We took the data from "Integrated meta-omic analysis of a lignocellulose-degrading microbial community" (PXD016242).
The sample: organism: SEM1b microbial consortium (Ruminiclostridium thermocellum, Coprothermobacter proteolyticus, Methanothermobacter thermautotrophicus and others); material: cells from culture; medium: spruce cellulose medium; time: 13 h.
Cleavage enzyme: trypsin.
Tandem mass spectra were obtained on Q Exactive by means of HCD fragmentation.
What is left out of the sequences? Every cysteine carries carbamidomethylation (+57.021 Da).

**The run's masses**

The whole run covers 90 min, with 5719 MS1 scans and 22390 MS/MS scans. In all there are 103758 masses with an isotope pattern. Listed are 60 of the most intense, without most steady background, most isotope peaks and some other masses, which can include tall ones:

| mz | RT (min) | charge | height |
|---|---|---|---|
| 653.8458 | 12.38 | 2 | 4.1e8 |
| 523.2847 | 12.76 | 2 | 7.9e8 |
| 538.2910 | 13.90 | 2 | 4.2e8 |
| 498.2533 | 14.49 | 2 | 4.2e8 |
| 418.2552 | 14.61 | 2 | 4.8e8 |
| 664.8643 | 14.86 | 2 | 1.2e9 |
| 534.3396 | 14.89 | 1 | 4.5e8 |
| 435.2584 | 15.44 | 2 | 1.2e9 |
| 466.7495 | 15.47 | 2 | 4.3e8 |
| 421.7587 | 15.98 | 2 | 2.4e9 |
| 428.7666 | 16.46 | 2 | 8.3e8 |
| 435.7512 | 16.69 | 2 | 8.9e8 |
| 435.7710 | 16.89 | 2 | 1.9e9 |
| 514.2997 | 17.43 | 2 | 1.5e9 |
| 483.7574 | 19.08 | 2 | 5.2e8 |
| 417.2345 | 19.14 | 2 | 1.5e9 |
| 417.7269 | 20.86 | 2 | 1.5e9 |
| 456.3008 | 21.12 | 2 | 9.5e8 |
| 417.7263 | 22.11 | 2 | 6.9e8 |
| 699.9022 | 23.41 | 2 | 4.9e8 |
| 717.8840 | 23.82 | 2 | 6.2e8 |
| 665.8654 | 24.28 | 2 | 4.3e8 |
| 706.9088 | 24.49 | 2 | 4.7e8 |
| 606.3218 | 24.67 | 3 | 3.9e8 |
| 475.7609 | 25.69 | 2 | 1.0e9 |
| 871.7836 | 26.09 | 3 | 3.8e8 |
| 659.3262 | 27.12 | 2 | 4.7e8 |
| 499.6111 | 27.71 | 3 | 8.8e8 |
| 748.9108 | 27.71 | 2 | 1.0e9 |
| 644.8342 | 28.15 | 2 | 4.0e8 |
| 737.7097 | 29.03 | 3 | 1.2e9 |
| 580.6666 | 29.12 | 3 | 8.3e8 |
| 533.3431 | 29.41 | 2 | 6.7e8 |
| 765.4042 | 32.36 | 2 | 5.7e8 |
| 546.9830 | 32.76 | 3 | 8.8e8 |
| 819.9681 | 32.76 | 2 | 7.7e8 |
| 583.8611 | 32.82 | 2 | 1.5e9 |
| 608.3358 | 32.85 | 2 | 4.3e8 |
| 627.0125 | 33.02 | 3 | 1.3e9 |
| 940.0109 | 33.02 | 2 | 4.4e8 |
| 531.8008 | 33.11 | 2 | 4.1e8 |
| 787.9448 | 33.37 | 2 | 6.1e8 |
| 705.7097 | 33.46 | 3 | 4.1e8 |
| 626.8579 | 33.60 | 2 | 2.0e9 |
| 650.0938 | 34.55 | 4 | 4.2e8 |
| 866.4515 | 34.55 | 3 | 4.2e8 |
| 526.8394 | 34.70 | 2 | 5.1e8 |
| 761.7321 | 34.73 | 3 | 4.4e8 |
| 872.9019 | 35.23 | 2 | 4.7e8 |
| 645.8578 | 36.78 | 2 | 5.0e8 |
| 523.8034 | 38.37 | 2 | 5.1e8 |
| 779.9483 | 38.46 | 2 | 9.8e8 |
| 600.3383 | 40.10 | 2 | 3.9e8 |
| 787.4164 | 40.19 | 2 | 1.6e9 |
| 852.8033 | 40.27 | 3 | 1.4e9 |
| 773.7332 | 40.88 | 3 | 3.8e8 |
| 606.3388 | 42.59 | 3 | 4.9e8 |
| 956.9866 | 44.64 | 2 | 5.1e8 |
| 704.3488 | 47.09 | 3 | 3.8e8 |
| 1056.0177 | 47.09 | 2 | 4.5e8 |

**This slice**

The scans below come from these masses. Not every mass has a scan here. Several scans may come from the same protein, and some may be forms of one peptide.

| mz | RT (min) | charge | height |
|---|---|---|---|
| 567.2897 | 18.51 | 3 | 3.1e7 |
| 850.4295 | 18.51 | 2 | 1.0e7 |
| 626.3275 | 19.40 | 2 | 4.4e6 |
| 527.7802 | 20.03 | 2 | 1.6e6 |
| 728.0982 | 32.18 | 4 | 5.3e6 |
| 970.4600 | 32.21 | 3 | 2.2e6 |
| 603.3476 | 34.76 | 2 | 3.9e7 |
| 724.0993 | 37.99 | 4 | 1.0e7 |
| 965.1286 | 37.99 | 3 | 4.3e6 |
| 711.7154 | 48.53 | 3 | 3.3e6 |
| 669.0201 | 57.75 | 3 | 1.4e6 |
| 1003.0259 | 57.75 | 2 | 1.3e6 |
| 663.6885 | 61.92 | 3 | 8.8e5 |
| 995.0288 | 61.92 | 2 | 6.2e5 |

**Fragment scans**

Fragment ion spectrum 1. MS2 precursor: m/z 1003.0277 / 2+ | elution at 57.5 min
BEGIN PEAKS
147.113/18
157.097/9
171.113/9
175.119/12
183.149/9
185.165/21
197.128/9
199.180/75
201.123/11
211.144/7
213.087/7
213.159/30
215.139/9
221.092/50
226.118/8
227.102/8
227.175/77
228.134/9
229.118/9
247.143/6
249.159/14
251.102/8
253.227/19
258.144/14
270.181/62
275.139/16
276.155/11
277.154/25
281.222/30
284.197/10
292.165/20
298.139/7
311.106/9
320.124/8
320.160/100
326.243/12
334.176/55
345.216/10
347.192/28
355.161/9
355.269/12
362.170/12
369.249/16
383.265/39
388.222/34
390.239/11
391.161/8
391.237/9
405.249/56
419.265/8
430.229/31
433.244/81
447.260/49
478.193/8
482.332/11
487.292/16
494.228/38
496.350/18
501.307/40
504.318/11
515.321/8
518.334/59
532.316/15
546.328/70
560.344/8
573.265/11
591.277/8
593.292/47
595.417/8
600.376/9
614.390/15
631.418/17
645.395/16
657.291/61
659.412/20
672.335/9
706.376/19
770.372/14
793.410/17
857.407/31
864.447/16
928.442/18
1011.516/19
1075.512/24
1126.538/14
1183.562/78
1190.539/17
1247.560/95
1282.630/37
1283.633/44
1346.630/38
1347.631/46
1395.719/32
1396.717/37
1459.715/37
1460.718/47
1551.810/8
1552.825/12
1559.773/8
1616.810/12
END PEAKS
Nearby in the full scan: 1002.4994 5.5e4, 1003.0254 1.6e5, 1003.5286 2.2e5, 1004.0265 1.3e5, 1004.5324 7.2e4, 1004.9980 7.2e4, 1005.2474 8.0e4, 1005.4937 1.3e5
Labelled peaks:
147.113,y1 +K
276.155,y2 +E
347.192,y3 +A
494.228,y4 +M(+15.99)
657.291,y5 +Y
770.372,y6 +I
857.407,y7 +S
928.442,y8 +A
1075.512,y9 +F
1190.539,y10 +D
1247.560,y11 +G
1346.630,y12 +V
1459.715,y13 +L
227.175,b2 +LL
390.239,b3 +Y
447.260,b4 +G
546.328,b5 +V
659.412,b6 +L
258.144,y2-H2O
430.229,y4-CH4SO
593.292,y5-CH4SO
706.376,y6-CH4SO
793.410,y7-CH4SO
864.447,y8-CH4SO
1011.516,y9-CH4SO
1126.538,y10-CH4SO
1183.562,y11-CH4SO
1282.630,y12-CH4SO
1395.719,y13-CH4SO
1551.810,y15-CH4SO
199.180,a2
419.265,a4
518.334,a5
631.418,a6
270.181,int(GVL)
320.124,int(GDF)
320.160,int(YGV)
334.176,int(LYG)
369.249,int(GVLV)
391.161,int(GDFA)
433.244,int(LYGV)
1283.633,y12-CH4SO isotope
1347.631,y12 isotope
1396.717,y13-CH4SO isotope
1460.718,y13 isotope
1552.825,y15-CH4SO isotope
Candidate: LLYGVLVGDFASIYM(+15.99)AEK (very likely, 90%)
Source protein: Bifunctional glucose-6-phosphate/mannose-6-phosphate isomerase C-terminal domain-containing protein (COPRO5265_1302, B5YA06, Coprothermobacter proteolyticus)

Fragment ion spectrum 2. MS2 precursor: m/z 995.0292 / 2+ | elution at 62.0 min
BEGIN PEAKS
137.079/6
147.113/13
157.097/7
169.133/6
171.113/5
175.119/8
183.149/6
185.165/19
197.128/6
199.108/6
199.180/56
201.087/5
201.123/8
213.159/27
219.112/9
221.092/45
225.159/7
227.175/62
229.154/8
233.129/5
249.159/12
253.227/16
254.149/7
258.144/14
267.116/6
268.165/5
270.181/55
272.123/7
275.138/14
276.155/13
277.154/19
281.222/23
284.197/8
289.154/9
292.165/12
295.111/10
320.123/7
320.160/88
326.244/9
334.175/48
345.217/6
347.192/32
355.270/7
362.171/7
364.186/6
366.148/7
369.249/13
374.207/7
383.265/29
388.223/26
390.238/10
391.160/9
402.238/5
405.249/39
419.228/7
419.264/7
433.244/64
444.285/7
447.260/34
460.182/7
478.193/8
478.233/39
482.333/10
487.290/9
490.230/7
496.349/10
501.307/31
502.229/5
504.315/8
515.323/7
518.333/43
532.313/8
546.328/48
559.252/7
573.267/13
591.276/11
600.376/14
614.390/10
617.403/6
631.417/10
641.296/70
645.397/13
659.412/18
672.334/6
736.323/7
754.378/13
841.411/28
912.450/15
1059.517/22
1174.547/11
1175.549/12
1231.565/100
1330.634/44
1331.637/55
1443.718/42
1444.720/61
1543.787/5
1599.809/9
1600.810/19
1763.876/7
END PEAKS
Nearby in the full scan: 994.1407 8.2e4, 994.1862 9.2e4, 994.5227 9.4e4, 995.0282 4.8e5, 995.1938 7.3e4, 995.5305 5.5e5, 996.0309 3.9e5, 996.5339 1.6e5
Compared with scan 1, this peptide measures about 16.00 Da lighter. Shared peaks include scan 1's b2, b3, b4, b5, b6, y1, y2 and y3. Moved by the same mass: that scan's y4 to 478.233, y5 to 641.296, y6 to 754.378, y7 to 841.411, y8 to 912.450.
Labelled peaks:
147.113,y1 +K
276.155,y2 +E
347.192,y3 +A
478.233,y4 +M
641.296,y5 +Y
754.378,y6 +I
841.411,y7 +S
912.450,y8 +A
1059.517,y9 +F
1174.547,y10 +D
1231.565,y11 +G
1330.634,y12 +V
1443.718,y13 +L
1599.809,y15 +GV
227.175,b2 +LL
390.238,b3 +Y
447.260,b4 +G
546.328,b5 +V
659.412,b6 +L
258.144,y2-H2O
199.180,a2
419.264,a4
518.333,a5
631.417,a6
270.181,int(GVL)
272.123,int(VGD)
320.123,int(GDF)
320.160,int(YGV)
334.175,int(LYG)
364.186,int(SIY)
366.148,int(YMA)
369.249,int(GVLV)
391.160,int(GDFA)
419.228,int(FASI)
433.244,int(LYGV)
1175.549,y10 isotope
1331.637,y12 isotope
1444.720,y13 isotope
Candidate: LLYGVLVGDFASIYMAEK (near certain, 99%)
Source protein: Bifunctional glucose-6-phosphate/mannose-6-phosphate isomerase C-terminal domain-containing protein (COPRO5265_1302, B5YA06, Coprothermobacter proteolyticus)

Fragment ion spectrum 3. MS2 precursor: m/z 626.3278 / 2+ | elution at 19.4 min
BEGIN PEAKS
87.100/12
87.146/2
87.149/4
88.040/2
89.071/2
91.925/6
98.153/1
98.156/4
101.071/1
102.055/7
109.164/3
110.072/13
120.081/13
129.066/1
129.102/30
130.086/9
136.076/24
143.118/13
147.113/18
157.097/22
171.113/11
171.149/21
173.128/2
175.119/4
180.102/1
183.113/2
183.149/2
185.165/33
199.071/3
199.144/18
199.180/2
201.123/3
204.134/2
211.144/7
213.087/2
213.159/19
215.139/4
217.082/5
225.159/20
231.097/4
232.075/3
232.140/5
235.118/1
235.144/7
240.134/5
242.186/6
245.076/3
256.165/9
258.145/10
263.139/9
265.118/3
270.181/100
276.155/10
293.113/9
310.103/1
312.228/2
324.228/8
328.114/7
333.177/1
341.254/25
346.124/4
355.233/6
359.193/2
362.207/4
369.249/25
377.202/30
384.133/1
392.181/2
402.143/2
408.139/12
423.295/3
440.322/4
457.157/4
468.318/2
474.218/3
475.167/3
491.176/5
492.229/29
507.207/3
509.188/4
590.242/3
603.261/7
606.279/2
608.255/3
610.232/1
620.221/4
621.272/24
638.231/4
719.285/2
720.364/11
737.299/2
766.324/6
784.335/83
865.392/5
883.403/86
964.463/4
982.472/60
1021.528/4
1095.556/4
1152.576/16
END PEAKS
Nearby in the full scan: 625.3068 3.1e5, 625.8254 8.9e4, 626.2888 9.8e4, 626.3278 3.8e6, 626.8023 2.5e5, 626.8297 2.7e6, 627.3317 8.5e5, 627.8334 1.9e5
Labelled peaks:
147.113,y1 +K
276.155,y2 +E
377.202,y3 +T
492.229,y4 +D
621.272,y5 +E
784.335,y6 +Y
883.403,y7 +V
982.472,y8 +V
1095.556,y9 +I
1152.576,y10 +G
157.097,b2 +VG
270.181,b3 +I
369.249,b4 +V
468.318,b5 +V
130.086,y1-NH3
258.145,y2-H2O
359.193,y3-H2O
474.218,y4-H2O
603.261,y5-H2O
766.324,y6-H2O
865.392,y7-H2O
964.463,y8-H2O
129.102,a2
242.186,a3
341.254,a4
440.322,a5
143.118,int(GI-CO)
171.113,int(GI)
171.149,int(VV-CO)
185.165,int(IV-CO)
199.071,int(DT-H2O)
199.144,int(VV)
213.087,int(TE-H2O)
213.159,int(IV)
217.082,int(DT)
231.097,int(TE)
235.144,int(VY-CO)
245.076,int(ED)
263.139,int(VY)
265.118,int(YE-CO)
293.113,int(YE)
312.228,int(IVV)
328.114,int(EDT-H2O)
346.124,int(EDT)
362.207,int(VVY)
392.181,int(VYE)
408.139,int(YED)
475.167,int(EDTE)
507.207,int(VYED)
509.188,int(YEDT)
88.040,immonium D
102.055,immonium E
136.076,immonium Y
Candidate: VGIVVYEDTEK (near certain, 99%)
Source protein: Bifunctional glucose-6-phosphate/mannose-6-phosphate isomerase C-terminal domain-containing protein (COPRO5265_1302, B5YA06, Coprothermobacter proteolyticus)

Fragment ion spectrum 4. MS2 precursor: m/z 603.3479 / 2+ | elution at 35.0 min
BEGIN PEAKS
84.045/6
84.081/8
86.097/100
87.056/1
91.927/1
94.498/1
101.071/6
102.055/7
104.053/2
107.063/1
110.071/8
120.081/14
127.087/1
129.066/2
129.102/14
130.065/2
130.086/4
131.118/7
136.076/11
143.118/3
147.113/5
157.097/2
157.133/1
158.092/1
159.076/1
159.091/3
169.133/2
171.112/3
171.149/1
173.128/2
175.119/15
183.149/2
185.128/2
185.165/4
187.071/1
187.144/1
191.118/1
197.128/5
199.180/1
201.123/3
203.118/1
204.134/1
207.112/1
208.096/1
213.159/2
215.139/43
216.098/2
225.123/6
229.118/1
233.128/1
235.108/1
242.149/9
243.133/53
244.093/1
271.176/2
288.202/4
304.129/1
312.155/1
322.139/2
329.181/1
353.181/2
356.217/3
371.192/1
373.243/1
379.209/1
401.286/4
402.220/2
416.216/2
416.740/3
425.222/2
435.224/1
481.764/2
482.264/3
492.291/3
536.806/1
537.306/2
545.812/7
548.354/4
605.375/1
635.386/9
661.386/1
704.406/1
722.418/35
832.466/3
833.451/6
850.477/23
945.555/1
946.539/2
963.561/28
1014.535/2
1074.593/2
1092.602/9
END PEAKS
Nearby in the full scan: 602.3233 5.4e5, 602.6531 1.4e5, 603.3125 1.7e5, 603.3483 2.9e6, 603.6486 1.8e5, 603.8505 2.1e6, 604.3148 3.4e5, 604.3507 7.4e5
Labelled peaks:
175.119,y1 +R
288.202,y2 +L
401.286,y3 +L
548.354,y4 +F
635.386,y5 +S
722.418,y6 +S
850.477,y7 +Q
963.561,y8 +L
1092.602,y9 +E
243.133,b2 +IE
356.217,b3 +L
158.092,y1-NH3
271.176,y2-NH3
704.406,y6-H2O
832.466,y7-H2O
833.451,y7-NH3
416.740,y7-H2O++
945.555,y8-H2O
946.539,y8-NH3
1074.593,y9-H2O
225.123,b2-H2O
215.139,a2
207.112,int(SF-CO)
216.098,int(QS)
235.108,int(SF)
242.149,int(LQ)
304.129,int(SSF-H2O)
322.139,int(SSF)
329.181,int(LQS)
353.181,int(ELQ-H2O)
371.192,int(ELQ)
416.216,int(LQSS)
435.224,int(SSFL)
84.045,immonium E-H2O
86.097,immonium L/I
101.071,immonium Q
102.055,immonium E
120.081,immonium F
Candidate: IELQSSFLLR (near certain, 99%)
Source protein: Bifunctional glucose-6-phosphate/mannose-6-phosphate isomerase C-terminal domain-containing protein (COPRO5265_1302, B5YA06, Coprothermobacter proteolyticus)

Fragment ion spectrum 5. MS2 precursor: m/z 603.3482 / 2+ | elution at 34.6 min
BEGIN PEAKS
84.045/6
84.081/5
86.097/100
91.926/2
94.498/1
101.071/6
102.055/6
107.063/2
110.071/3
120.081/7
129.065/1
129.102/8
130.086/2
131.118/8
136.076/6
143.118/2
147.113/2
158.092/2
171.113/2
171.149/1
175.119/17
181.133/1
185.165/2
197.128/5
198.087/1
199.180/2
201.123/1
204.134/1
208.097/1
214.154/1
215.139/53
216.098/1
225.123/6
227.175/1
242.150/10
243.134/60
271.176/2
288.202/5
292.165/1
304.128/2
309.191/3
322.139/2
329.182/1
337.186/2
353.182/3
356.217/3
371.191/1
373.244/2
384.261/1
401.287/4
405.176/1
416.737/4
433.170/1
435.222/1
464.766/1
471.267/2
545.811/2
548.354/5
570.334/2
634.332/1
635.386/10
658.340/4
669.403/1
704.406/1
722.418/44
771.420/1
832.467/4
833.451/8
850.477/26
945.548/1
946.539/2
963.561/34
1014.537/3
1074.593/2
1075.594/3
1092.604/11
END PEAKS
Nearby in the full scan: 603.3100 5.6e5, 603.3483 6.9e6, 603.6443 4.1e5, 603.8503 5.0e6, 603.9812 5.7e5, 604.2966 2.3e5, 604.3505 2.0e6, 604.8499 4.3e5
Same precursor as scan 4 and at about the same time. Shared peaks include scan 4's y2, y3, y4, y5, y6, y7, y8 and y9.
Labelled peaks:
175.119,y1 +R
288.202,y2 +L
401.287,y3 +L
548.354,y4 +F
635.386,y5 +S
722.418,y6 +S
850.477,y7 +Q
963.561,y8 +L
1092.604,y9 +E
243.134,b2 +IE
356.217,b3 +L
658.340,b6 +QSS
158.092,y1-NH3
271.176,y2-NH3
384.261,y3-NH3
309.191,y5-H2O++
704.406,y6-H2O
832.467,y7-H2O
833.451,y7-NH3
416.737,y7-H2O++
945.548,y8-H2O
946.539,y8-NH3
1074.593,y9-H2O
225.123,b2-H2O
215.139,a2
198.087,int(QS-H2O)
199.180,int(LL-CO)
214.154,int(LQ-CO)
216.098,int(QS)
227.175,int(LL)
242.150,int(LQ)
304.128,int(SSF-H2O)
322.139,int(SSF)
329.182,int(LQS)
353.182,int(ELQ-H2O)
371.191,int(ELQ)
435.222,int(SSFL)
84.045,immonium E-H2O
86.097,immonium L/I
101.071,immonium Q
102.055,immonium E
120.081,immonium F
1075.594,y9-H2O isotope
Candidate: IELQSSFLLR (near certain, 99%)
Source protein: Bifunctional glucose-6-phosphate/mannose-6-phosphate isomerase C-terminal domain-containing protein (COPRO5265_1302, B5YA06, Coprothermobacter proteolyticus)

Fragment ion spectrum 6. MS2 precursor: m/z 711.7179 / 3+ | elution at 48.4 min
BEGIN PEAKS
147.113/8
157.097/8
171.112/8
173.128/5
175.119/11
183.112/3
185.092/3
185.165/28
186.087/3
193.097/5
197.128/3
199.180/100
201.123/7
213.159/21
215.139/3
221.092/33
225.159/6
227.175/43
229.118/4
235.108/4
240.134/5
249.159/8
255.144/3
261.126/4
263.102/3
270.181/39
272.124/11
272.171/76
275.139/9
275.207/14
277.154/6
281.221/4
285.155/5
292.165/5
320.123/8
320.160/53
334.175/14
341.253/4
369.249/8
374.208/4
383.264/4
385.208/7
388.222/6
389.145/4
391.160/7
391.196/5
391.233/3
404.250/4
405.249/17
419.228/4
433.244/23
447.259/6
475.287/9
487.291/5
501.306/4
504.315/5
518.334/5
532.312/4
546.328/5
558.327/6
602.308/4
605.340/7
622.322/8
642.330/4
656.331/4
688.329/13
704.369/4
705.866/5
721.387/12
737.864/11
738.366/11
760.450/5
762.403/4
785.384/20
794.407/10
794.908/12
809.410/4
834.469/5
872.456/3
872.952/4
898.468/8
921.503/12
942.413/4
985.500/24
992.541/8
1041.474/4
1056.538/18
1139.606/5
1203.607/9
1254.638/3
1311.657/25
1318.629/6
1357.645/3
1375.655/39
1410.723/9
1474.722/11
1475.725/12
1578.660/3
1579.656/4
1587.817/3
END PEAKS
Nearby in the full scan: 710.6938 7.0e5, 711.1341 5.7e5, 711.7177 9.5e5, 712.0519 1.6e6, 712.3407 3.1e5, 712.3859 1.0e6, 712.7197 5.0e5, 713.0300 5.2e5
Compared with scan 1, this peptide measures about 128.09 Da heavier. Shared peaks include that scan's b2, b4, b5 and y1. Moved by the same mass: that scan's y2 to 404.250 (y3 here), y3 to 475.287 (y4 here), y4 to 622.322 (y5 here), y5 to 785.384 (y6 here), y6 to 898.468 (y7 here).
Labelled peaks:
147.113,y1 +K
275.207,y2 +K
404.250,y3 +E
475.287,y4 +A
622.322,y5 +M(+15.99)
785.384,y6 +Y
898.468,y7 +I
985.500,y8 +S
1056.538,y9 +A
1203.607,y10 +F
602.308,y10++
1318.629,y11 +D
1375.655,y12 +G
688.329,y12++
1474.722,y13 +V
737.864,y13++
1587.817,y14 +L
794.407,y14++
872.456,y16++ +GV
227.175,b2 +LL
447.259,b4 +YG
546.328,b5 +V
558.327,y5-CH4SO
721.387,y6-CH4SO
834.469,y7-CH4SO
921.503,y8-CH4SO
992.541,y9-CH4SO
1139.606,y10-CH4SO
1254.638,y11-CH4SO
1311.657,y12-CH4SO
1357.645,y12-H2O
656.331,y12-CH4SO++
1410.723,y13-CH4SO
705.866,y13-CH4SO++
762.403,y14-CH4SO++
199.180,a2
518.334,a5
270.181,int(GVL)
272.124,int(VGD)
320.123,int(GDF)
320.160,int(YGV)
334.175,int(LYG)
369.249,int(GVLV)
385.208,int(LVGD)
391.160,int(GDFA)
419.228,int(FASI)
433.244,int(LYGV)
738.366,y13++ isotope
794.908,y14++ isotope
872.952,y16++ isotope
1475.725,y13 isotope
Candidate: LLYGVLVGDFASIYM(+15.99)AEKK (near certain, 99%)
Source protein: Bifunctional glucose-6-phosphate/mannose-6-phosphate isomerase C-terminal domain-containing protein (COPRO5265_1302, B5YA06, Coprothermobacter proteolyticus)

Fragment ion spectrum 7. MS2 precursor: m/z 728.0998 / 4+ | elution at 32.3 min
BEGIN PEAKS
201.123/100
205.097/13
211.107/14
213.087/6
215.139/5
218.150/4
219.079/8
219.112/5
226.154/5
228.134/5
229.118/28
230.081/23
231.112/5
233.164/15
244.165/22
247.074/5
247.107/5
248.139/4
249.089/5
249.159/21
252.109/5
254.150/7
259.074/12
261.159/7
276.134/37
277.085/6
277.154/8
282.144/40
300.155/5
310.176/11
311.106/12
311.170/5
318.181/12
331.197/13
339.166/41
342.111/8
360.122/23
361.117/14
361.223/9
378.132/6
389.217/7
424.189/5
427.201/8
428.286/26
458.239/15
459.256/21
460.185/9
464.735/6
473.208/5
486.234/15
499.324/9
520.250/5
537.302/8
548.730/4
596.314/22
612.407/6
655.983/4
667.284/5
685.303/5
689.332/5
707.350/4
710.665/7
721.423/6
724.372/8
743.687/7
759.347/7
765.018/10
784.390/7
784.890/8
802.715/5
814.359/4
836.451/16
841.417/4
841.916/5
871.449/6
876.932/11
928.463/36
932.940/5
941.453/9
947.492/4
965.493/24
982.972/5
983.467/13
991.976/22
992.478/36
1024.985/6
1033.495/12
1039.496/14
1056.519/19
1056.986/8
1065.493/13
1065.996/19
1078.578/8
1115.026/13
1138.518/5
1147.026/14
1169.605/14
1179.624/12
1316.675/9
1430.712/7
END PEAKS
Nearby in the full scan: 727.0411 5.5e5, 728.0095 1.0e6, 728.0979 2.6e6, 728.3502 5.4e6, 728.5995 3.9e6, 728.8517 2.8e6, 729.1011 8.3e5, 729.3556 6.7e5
Labelled peaks:
244.165,y2 +PK
331.197,y3 +S
459.256,y5 +GA
596.314,y6 +H
724.372,y7 +Q
871.449,y8 +F
928.463,y9 +G
464.735,y9++
1056.519,y10 +Q
1169.605,y11 +L
1316.675,y12 +F
1430.712,y13 +N
784.390,y14++ +H
841.417,y15++ +N
876.932,y16++ +A
941.453,y17++ +E
991.976,y18++ +T
1065.493,y19++ +M(+15.99)
710.665,y19+++
1147.026,y20++ +Y
765.018,y20+++
802.715,y21+++ +L
229.118,b2 +EV
300.155,b3 +A
226.154,y2-H2O
707.350,y7-NH3
1039.496,y10-NH3
520.250,y10-NH3++
932.940,y17-NH3++
982.972,y18-H2O++
983.467,y18-NH3++
1033.495,y19-CH4SO++
1056.986,y19-NH3++
1115.026,y20-CH4SO++
1138.518,y20-NH3++
211.107,b2-H2O
282.144,b3-H2O
339.166,b4-H2O
486.234,b5-H2O
201.123,a2
205.097,int(GF)
228.134,int(VAG)
233.164,int(FL-CO)
248.139,int(FQ-CO)
249.089,int(M(+15.99)T)
249.159,int(LY-CO)
252.109,int(NH)
261.159,int(FL)
276.134,int(FQ)
277.154,int(LY)
311.106,int(YM(+15.99))
318.181,int(GFL)
360.122,int(M(+15.99)TE-H2O)
378.132,int(M(+15.99)TE)
389.217,int(FLQ)
424.189,int(LYM(+15.99))
784.890,y14++ isotope
841.916,y15++ isotope
992.478,y18++ isotope
1065.996,y19++ isotope
Candidate: EVAGFLYM(+15.99)TEANHNFLQGFQHGASPK (near certain, 99%)
Source protein: Bifunctional glucose-6-phosphate/mannose-6-phosphate isomerase C-terminal domain-containing protein (COPRO5265_1302, B5YA06, Coprothermobacter proteolyticus)

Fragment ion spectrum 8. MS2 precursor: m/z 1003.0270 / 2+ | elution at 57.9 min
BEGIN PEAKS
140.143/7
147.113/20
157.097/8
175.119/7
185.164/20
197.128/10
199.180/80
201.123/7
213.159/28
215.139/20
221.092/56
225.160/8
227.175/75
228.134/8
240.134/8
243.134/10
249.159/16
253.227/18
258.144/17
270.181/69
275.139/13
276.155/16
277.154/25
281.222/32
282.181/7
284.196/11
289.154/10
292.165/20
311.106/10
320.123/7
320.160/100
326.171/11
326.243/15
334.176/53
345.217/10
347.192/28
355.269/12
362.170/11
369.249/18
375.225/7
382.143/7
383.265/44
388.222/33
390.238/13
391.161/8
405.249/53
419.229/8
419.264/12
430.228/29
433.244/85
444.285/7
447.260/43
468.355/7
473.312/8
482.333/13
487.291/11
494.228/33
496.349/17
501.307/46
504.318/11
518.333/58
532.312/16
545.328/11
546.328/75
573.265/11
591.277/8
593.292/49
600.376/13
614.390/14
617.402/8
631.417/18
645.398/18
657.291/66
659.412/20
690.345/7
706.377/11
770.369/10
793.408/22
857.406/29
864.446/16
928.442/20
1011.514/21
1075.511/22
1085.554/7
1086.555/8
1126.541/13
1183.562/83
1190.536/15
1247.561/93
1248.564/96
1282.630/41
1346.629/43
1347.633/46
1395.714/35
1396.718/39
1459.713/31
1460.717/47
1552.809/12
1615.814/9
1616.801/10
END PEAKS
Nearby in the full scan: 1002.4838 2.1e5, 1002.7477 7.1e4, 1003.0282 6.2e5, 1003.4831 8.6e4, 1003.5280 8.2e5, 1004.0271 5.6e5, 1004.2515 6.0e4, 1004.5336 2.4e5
The same precursor as scan 1 and at about the same time. Recurring here: scan 1's y6, y7, y8, y9, y10, y11, y12 and y13.
Labelled peaks:
147.113,y1 +K
276.155,y2 +E
347.192,y3 +A
494.228,y4 +M(+15.99)
657.291,y5 +Y
770.369,y6 +I
857.406,y7 +S
928.442,y8 +A
1075.511,y9 +F
1190.536,y10 +D
1247.561,y11 +G
1346.629,y12 +V
1459.713,y13 +L
1615.814,y15 +GV
227.175,b2 +LL
390.238,b3 +Y
447.260,b4 +G
546.328,b5 +V
659.412,b6 +L
258.144,y2-H2O
430.228,y4-CH4SO
593.292,y5-CH4SO
706.377,y6-CH4SO
793.408,y7-CH4SO
864.446,y8-CH4SO
1011.514,y9-CH4SO
1126.541,y10-CH4SO
1183.562,y11-CH4SO
1282.630,y12-CH4SO
1395.714,y13-CH4SO
199.180,a2
419.264,a4
518.333,a5
631.417,a6
270.181,int(GVL)
320.123,int(GDF)
320.160,int(YGV)
334.176,int(LYG)
369.249,int(GVLV)
382.143,int(YM(+15.99)A)
391.161,int(GDFA)
419.229,int(FASI)
433.244,int(LYGV)
1248.564,y11 isotope
1347.633,y12 isotope
1396.718,y13-CH4SO isotope
1460.717,y13 isotope
Candidate: LLYGVLVGDFASIYM(+15.99)AEK (near certain, 99%)
Source protein: Bifunctional glucose-6-phosphate/mannose-6-phosphate isomerase C-terminal domain-containing protein (COPRO5265_1302, B5YA06, Coprothermobacter proteolyticus)

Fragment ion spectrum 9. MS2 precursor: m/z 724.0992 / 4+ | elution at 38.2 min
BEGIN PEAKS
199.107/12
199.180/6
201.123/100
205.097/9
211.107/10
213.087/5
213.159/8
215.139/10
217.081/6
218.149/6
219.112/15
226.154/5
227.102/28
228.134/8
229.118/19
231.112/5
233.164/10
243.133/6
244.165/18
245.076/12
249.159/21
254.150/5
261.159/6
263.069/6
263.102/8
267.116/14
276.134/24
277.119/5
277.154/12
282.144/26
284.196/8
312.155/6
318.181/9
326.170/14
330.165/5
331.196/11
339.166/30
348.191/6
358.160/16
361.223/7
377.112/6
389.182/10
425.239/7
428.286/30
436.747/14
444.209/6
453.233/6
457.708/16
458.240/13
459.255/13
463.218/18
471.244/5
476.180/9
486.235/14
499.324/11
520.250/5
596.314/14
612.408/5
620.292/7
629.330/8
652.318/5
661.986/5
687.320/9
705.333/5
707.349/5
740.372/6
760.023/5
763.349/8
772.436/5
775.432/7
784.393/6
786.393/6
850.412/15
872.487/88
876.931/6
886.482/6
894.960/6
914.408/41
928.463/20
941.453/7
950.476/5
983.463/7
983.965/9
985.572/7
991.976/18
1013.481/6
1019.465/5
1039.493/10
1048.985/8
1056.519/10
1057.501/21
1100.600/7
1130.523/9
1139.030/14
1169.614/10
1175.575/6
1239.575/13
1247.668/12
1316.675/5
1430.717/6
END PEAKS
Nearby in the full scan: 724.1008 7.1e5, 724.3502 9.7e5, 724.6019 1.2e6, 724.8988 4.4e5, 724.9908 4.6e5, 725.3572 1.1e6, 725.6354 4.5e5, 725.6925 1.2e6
Relative to scan 7, the neutral mass is about 16.00 Da lighter. Recurring here: scan 7's y10, y11, y12, y13, y14++, y16++, y17++ and y18++. Shifted by that mass, divided by the ion's charge: scan 7's y19++ to 1057.501, y19+++ to 705.333, y20++ to 1139.030.
Labelled peaks:
244.165,y2 +PK
331.196,y3 +S
459.255,y5 +GA
596.314,y6 +H
928.463,y9 +GFQ
1056.519,y10 +Q
1169.614,y11 +L
1316.675,y12 +F
1430.717,y13 +N
784.393,y14++ +H
876.931,y16++ +AN
941.453,y17++ +E
991.976,y18++ +T
1057.501,y19++ +M
705.333,y19+++
1139.030,y20++ +Y
229.118,b2 +EV
983.463,b17++
226.154,y2-H2O
707.349,y7-NH3
1039.493,y10-NH3
520.250,y10-NH3++
1048.985,y19-NH3++
1130.523,y20-NH3++
211.107,b2-H2O
282.144,b3-H2O
339.166,b4-H2O
486.235,b5-H2O
201.123,a2
228.134,int(VAG)
276.134,int(AGF)
318.181,int(GFL)
983.965,b17++ isotope
Candidate: EVAGFLYMTEANHNFLQGFQHGASPK (near certain, 99%)
Source protein: Bifunctional glucose-6-phosphate/mannose-6-phosphate isomerase C-terminal domain-containing protein (COPRO5265_1302, B5YA06, Coprothermobacter proteolyticus)
Likely also present: TVFDIPPAYLSPK (2+), giving b3 348.191, b4 463.218, y7 775.432, y8 872.487, y9 985.572, y10 1100.600, y11 1247.668

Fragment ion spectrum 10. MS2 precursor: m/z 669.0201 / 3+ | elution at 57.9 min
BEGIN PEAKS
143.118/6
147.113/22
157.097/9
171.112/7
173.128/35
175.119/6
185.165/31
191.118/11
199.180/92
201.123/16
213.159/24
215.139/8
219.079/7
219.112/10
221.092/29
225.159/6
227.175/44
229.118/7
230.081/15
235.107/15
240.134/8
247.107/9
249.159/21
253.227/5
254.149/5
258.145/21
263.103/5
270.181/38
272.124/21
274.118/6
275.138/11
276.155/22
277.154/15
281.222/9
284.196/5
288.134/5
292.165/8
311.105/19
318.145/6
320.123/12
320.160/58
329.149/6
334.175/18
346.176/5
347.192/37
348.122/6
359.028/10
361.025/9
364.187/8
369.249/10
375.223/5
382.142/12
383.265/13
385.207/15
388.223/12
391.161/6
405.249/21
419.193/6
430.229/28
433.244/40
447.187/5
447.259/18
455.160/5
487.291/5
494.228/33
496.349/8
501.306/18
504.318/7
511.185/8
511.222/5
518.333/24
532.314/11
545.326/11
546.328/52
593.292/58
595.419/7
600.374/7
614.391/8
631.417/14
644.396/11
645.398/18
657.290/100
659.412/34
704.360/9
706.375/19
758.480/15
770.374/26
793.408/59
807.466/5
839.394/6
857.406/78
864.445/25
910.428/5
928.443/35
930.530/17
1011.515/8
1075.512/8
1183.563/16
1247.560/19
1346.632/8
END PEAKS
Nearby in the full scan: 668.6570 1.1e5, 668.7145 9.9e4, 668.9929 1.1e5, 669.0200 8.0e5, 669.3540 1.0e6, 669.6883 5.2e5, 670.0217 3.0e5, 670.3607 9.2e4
The same neutral mass as scan 8, in a different charge state and at about the same time. Recurring here: that scan's y4, y5, y6, y7, y8, y9, y11 and y12.
Labelled peaks:
147.113,y1 +K
276.155,y2 +E
347.192,y3 +A
494.228,y4 +M(+15.99)
657.290,y5 +Y
329.149,y5++
770.374,y6 +I
857.406,y7 +S
928.443,y8 +A
1075.512,y9 +F
1247.560,y11 +GD
1346.632,y12 +V
227.175,b2 +LL
447.259,b4 +YG
546.328,b5 +V
659.412,b6 +L
758.480,b7 +V
930.530,b9 +GD
258.145,y2-H2O
430.229,y4-CH4SO
593.292,y5-CH4SO
706.375,y6-CH4SO
793.408,y7-CH4SO
839.394,y7-H2O
864.445,y8-CH4SO
910.428,y8-H2O
1011.515,y9-CH4SO
1183.563,y11-CH4SO
199.180,a2
518.333,a5
631.417,a6
270.181,int(GVL)
272.124,int(VGD)
320.123,int(GDF)
320.160,int(YGV)
334.175,int(LYG)
346.176,int(SIY-H2O)
348.122,int(M(+15.99)AE)
364.187,int(SIY)
369.249,int(GVLV)
382.142,int(YM(+15.99)A)
385.207,int(LVGD)
391.161,int(GDFA)
419.193,int(VGDF)
433.244,int(LYGV)
511.185,int(YM(+15.99)AE)
511.222,int(SIYM(+15.99))
Candidate: LLYGVLVGDFASIYM(+15.99)AEK (near certain, 99%)
Source protein: Bifunctional glucose-6-phosphate/mannose-6-phosphate isomerase C-terminal domain-containing protein (COPRO5265_1302, B5YA06, Coprothermobacter proteolyticus)

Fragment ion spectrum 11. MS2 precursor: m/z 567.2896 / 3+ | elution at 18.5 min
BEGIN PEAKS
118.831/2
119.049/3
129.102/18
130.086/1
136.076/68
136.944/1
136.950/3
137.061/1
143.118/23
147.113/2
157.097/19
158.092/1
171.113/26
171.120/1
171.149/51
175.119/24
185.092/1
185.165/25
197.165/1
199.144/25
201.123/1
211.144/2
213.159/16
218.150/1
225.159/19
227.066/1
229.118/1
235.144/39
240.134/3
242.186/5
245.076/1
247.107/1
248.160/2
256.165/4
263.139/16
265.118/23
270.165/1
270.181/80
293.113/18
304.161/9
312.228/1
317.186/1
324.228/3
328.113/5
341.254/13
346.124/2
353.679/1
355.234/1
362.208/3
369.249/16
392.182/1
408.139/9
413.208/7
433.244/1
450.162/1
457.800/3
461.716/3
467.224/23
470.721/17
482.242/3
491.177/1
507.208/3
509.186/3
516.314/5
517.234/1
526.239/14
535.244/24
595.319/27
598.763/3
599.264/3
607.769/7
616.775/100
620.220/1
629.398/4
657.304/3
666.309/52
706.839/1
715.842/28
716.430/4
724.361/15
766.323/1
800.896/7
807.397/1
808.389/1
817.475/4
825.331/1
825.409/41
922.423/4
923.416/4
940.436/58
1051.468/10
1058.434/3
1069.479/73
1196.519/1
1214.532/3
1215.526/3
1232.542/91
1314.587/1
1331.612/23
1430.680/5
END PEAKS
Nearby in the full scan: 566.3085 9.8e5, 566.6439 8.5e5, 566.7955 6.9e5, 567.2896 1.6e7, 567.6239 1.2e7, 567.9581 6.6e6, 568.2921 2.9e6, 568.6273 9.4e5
Against scan 3, the neutral mass is about 448.21 Da heavier. Recurring here: that scan's b2, b3 and b4. Moved by the same mass: scan 3's y1 to 595.319 (y4 here), y2 to 724.361 (y5 here), y3 to 825.409 (y6 here), y4 to 940.436 (y7 here), y5 to 1069.479 (y8 here).
Labelled peaks:
175.119,y1 +R
304.161,y2 +E
467.224,y3 +Y
595.319,y4 +K
724.361,y5 +E
825.409,y6 +T
413.208,y6++
940.436,y7 +D
470.721,y7++
1069.479,y8 +E
535.244,y8++
1232.542,y9 +Y
616.775,y9++
1331.612,y10 +V
666.309,y10++
1430.680,y11 +V
715.842,y11++
800.896,y13++ +GI
157.097,b2 +VG
270.181,b3 +I
369.249,b4 +V
158.092,y1-NH3
353.679,y5-H2O++
807.397,y6-H2O
808.389,y6-NH3
922.423,y7-H2O
923.416,y7-NH3
461.716,y7-H2O++
1051.468,y8-H2O
526.239,y8-H2O++
1214.532,y9-H2O
1215.526,y9-NH3
607.769,y9-H2O++
1314.587,y10-NH3
657.304,y10-H2O++
706.839,y11-H2O++
129.102,a2
242.186,a3
341.254,a4
143.118,int(GI-CO)
171.113,int(GI)
171.149,int(VV-CO)
185.165,int(IV-CO)
199.144,int(VV)
213.159,int(IV)
227.066,int(ED-H2O)
235.144,int(VY-CO)
245.076,int(ED)
263.139,int(VY)
265.118,int(YE-CO)
293.113,int(YE)
312.228,int(IVV)
328.113,int(EDT-H2O)
346.124,int(EDT)
362.208,int(VVY)
392.182,int(VYE)
408.139,int(YED)
507.208,int(VYED)
509.186,int(YEDT)
136.076,immonium Y
Candidate: VGIVVYEDTEKYER (near certain, 99%)
Source protein: Bifunctional glucose-6-phosphate/mannose-6-phosphate isomerase C-terminal domain-containing protein (COPRO5265_1302, B5YA06, Coprothermobacter proteolyticus)

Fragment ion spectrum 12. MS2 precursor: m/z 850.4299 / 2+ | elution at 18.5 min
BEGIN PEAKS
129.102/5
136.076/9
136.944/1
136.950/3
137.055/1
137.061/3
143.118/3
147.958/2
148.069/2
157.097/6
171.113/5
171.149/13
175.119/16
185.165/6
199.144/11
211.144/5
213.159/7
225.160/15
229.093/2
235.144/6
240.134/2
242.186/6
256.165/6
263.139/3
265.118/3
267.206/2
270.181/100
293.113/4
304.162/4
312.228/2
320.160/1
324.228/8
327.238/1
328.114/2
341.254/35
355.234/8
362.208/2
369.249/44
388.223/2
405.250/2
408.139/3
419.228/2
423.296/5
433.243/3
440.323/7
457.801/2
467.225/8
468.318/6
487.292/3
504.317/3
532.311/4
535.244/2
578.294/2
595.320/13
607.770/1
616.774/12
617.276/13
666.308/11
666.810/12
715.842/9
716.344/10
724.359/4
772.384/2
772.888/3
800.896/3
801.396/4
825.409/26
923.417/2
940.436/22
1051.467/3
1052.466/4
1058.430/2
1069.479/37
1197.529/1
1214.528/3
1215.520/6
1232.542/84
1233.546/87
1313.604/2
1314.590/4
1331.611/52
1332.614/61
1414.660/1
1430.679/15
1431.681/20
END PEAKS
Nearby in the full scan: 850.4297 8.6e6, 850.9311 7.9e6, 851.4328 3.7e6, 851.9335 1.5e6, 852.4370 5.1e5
The same neutral mass as scan 11, at another charge and at about the same time. Recurring here: scan 11's y8++, y9, y9++, y10, y10++, y11, y11++ and y13++.
Labelled peaks:
175.119,y1 +R
304.162,y2 +E
467.225,y3 +Y
595.320,y4 +K
724.359,y5 +E
825.409,y6 +T
940.436,y7 +D
1069.479,y8 +E
535.244,y8++
1232.542,y9 +Y
616.774,y9++
1331.611,y10 +V
666.308,y10++
1430.679,y11 +V
715.842,y11++
772.384,y12++ +I
800.896,y13++ +G
157.097,b2 +VG
270.181,b3 +I
369.249,b4 +V
468.318,b5 +V
578.294,y4-NH3
923.417,y7-NH3
1051.467,y8-H2O
1214.528,y9-H2O
1215.520,y9-NH3
607.770,y9-H2O++
1313.604,y10-H2O
1314.590,y10-NH3
129.102,a2
242.186,a3
341.254,a4
440.323,a5
143.118,int(GI-CO)
171.113,int(GI)
171.149,int(VV-CO)
185.165,int(IV-CO)
199.144,int(VV)
213.159,int(IV)
235.144,int(VY-CO)
263.139,int(VY)
265.118,int(YE-CO)
293.113,int(YE)
312.228,int(IVV)
362.208,int(VVY)
408.139,int(YED)
136.076,immonium Y
617.276,y9++ isotope
666.810,y10++ isotope
716.344,y11++ isotope
772.888,y12++ isotope
801.396,y13++ isotope
1233.546,y9 isotope
1332.614,y10 isotope
1431.681,y11 isotope
Candidate: VGIVVYEDTEKYER (near certain, 99%)
Source protein: Bifunctional glucose-6-phosphate/mannose-6-phosphate isomerase C-terminal domain-containing protein (COPRO5265_1302, B5YA06, Coprothermobacter proteolyticus)

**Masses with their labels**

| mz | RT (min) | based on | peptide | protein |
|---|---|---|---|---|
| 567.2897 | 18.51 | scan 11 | VGIVVYEDTEKYER | Bifunctional glucose-6-phosphate/mannose-6-phosphate isomerase C-terminal domain-containing protein (B5YA06) |
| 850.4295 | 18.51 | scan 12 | VGIVVYEDTEKYER | Bifunctional glucose-6-phosphate/mannose-6-phosphate isomerase C-terminal domain-containing protein (B5YA06) |
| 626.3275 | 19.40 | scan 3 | VGIVVYEDTEK | Bifunctional glucose-6-phosphate/mannose-6-phosphate isomerase C-terminal domain-containing protein (B5YA06) |
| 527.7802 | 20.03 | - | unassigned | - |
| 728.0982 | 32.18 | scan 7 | EVAGFLYM(+15.99)TEANHNFLQGFQHGASPK | Bifunctional glucose-6-phosphate/mannose-6-phosphate isomerase C-terminal domain-containing protein (B5YA06) |
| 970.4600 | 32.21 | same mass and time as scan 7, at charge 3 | EVAGFLYM(+15.99)TEANHNFLQGFQHGASPK | Bifunctional glucose-6-phosphate/mannose-6-phosphate isomerase C-terminal domain-containing protein (B5YA06) |
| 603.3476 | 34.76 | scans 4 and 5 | IELQSSFLLR | Bifunctional glucose-6-phosphate/mannose-6-phosphate isomerase C-terminal domain-containing protein (B5YA06) |
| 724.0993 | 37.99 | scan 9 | EVAGFLYMTEANHNFLQGFQHGASPK | Bifunctional glucose-6-phosphate/mannose-6-phosphate isomerase C-terminal domain-containing protein (B5YA06) |
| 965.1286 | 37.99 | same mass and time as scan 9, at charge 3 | EVAGFLYMTEANHNFLQGFQHGASPK | Bifunctional glucose-6-phosphate/mannose-6-phosphate isomerase C-terminal domain-containing protein (B5YA06) |
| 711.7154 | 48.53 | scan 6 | LLYGVLVGDFASIYM(+15.99)AEKK | Bifunctional glucose-6-phosphate/mannose-6-phosphate isomerase C-terminal domain-containing protein (B5YA06) |
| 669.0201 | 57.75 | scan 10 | LLYGVLVGDFASIYM(+15.99)AEK | Bifunctional glucose-6-phosphate/mannose-6-phosphate isomerase C-terminal domain-containing protein (B5YA06) |
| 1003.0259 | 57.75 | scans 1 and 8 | LLYGVLVGDFASIYM(+15.99)AEK | Bifunctional glucose-6-phosphate/mannose-6-phosphate isomerase C-terminal domain-containing protein (B5YA06) |
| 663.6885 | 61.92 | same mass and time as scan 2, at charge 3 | LLYGVLVGDFASIYMAEK | Bifunctional glucose-6-phosphate/mannose-6-phosphate isomerase C-terminal domain-containing protein (B5YA06) |
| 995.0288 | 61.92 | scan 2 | LLYGVLVGDFASIYMAEK | Bifunctional glucose-6-phosphate/mannose-6-phosphate isomerase C-terminal domain-containing protein (B5YA06) |

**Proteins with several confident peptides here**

- Scans 1, 2, 3, 4, 5, 6, 7, 8, 9, 10, 11 and 12: 6 peptides of Bifunctional glucose-6-phosphate/mannose-6-phosphate isomerase C-terminal domain-containing protein (COPRO5265_1302, B5YA06, Coprothermobacter proteolyticus). These scans cover residues 212-261 and 284-302 of its 322 residues.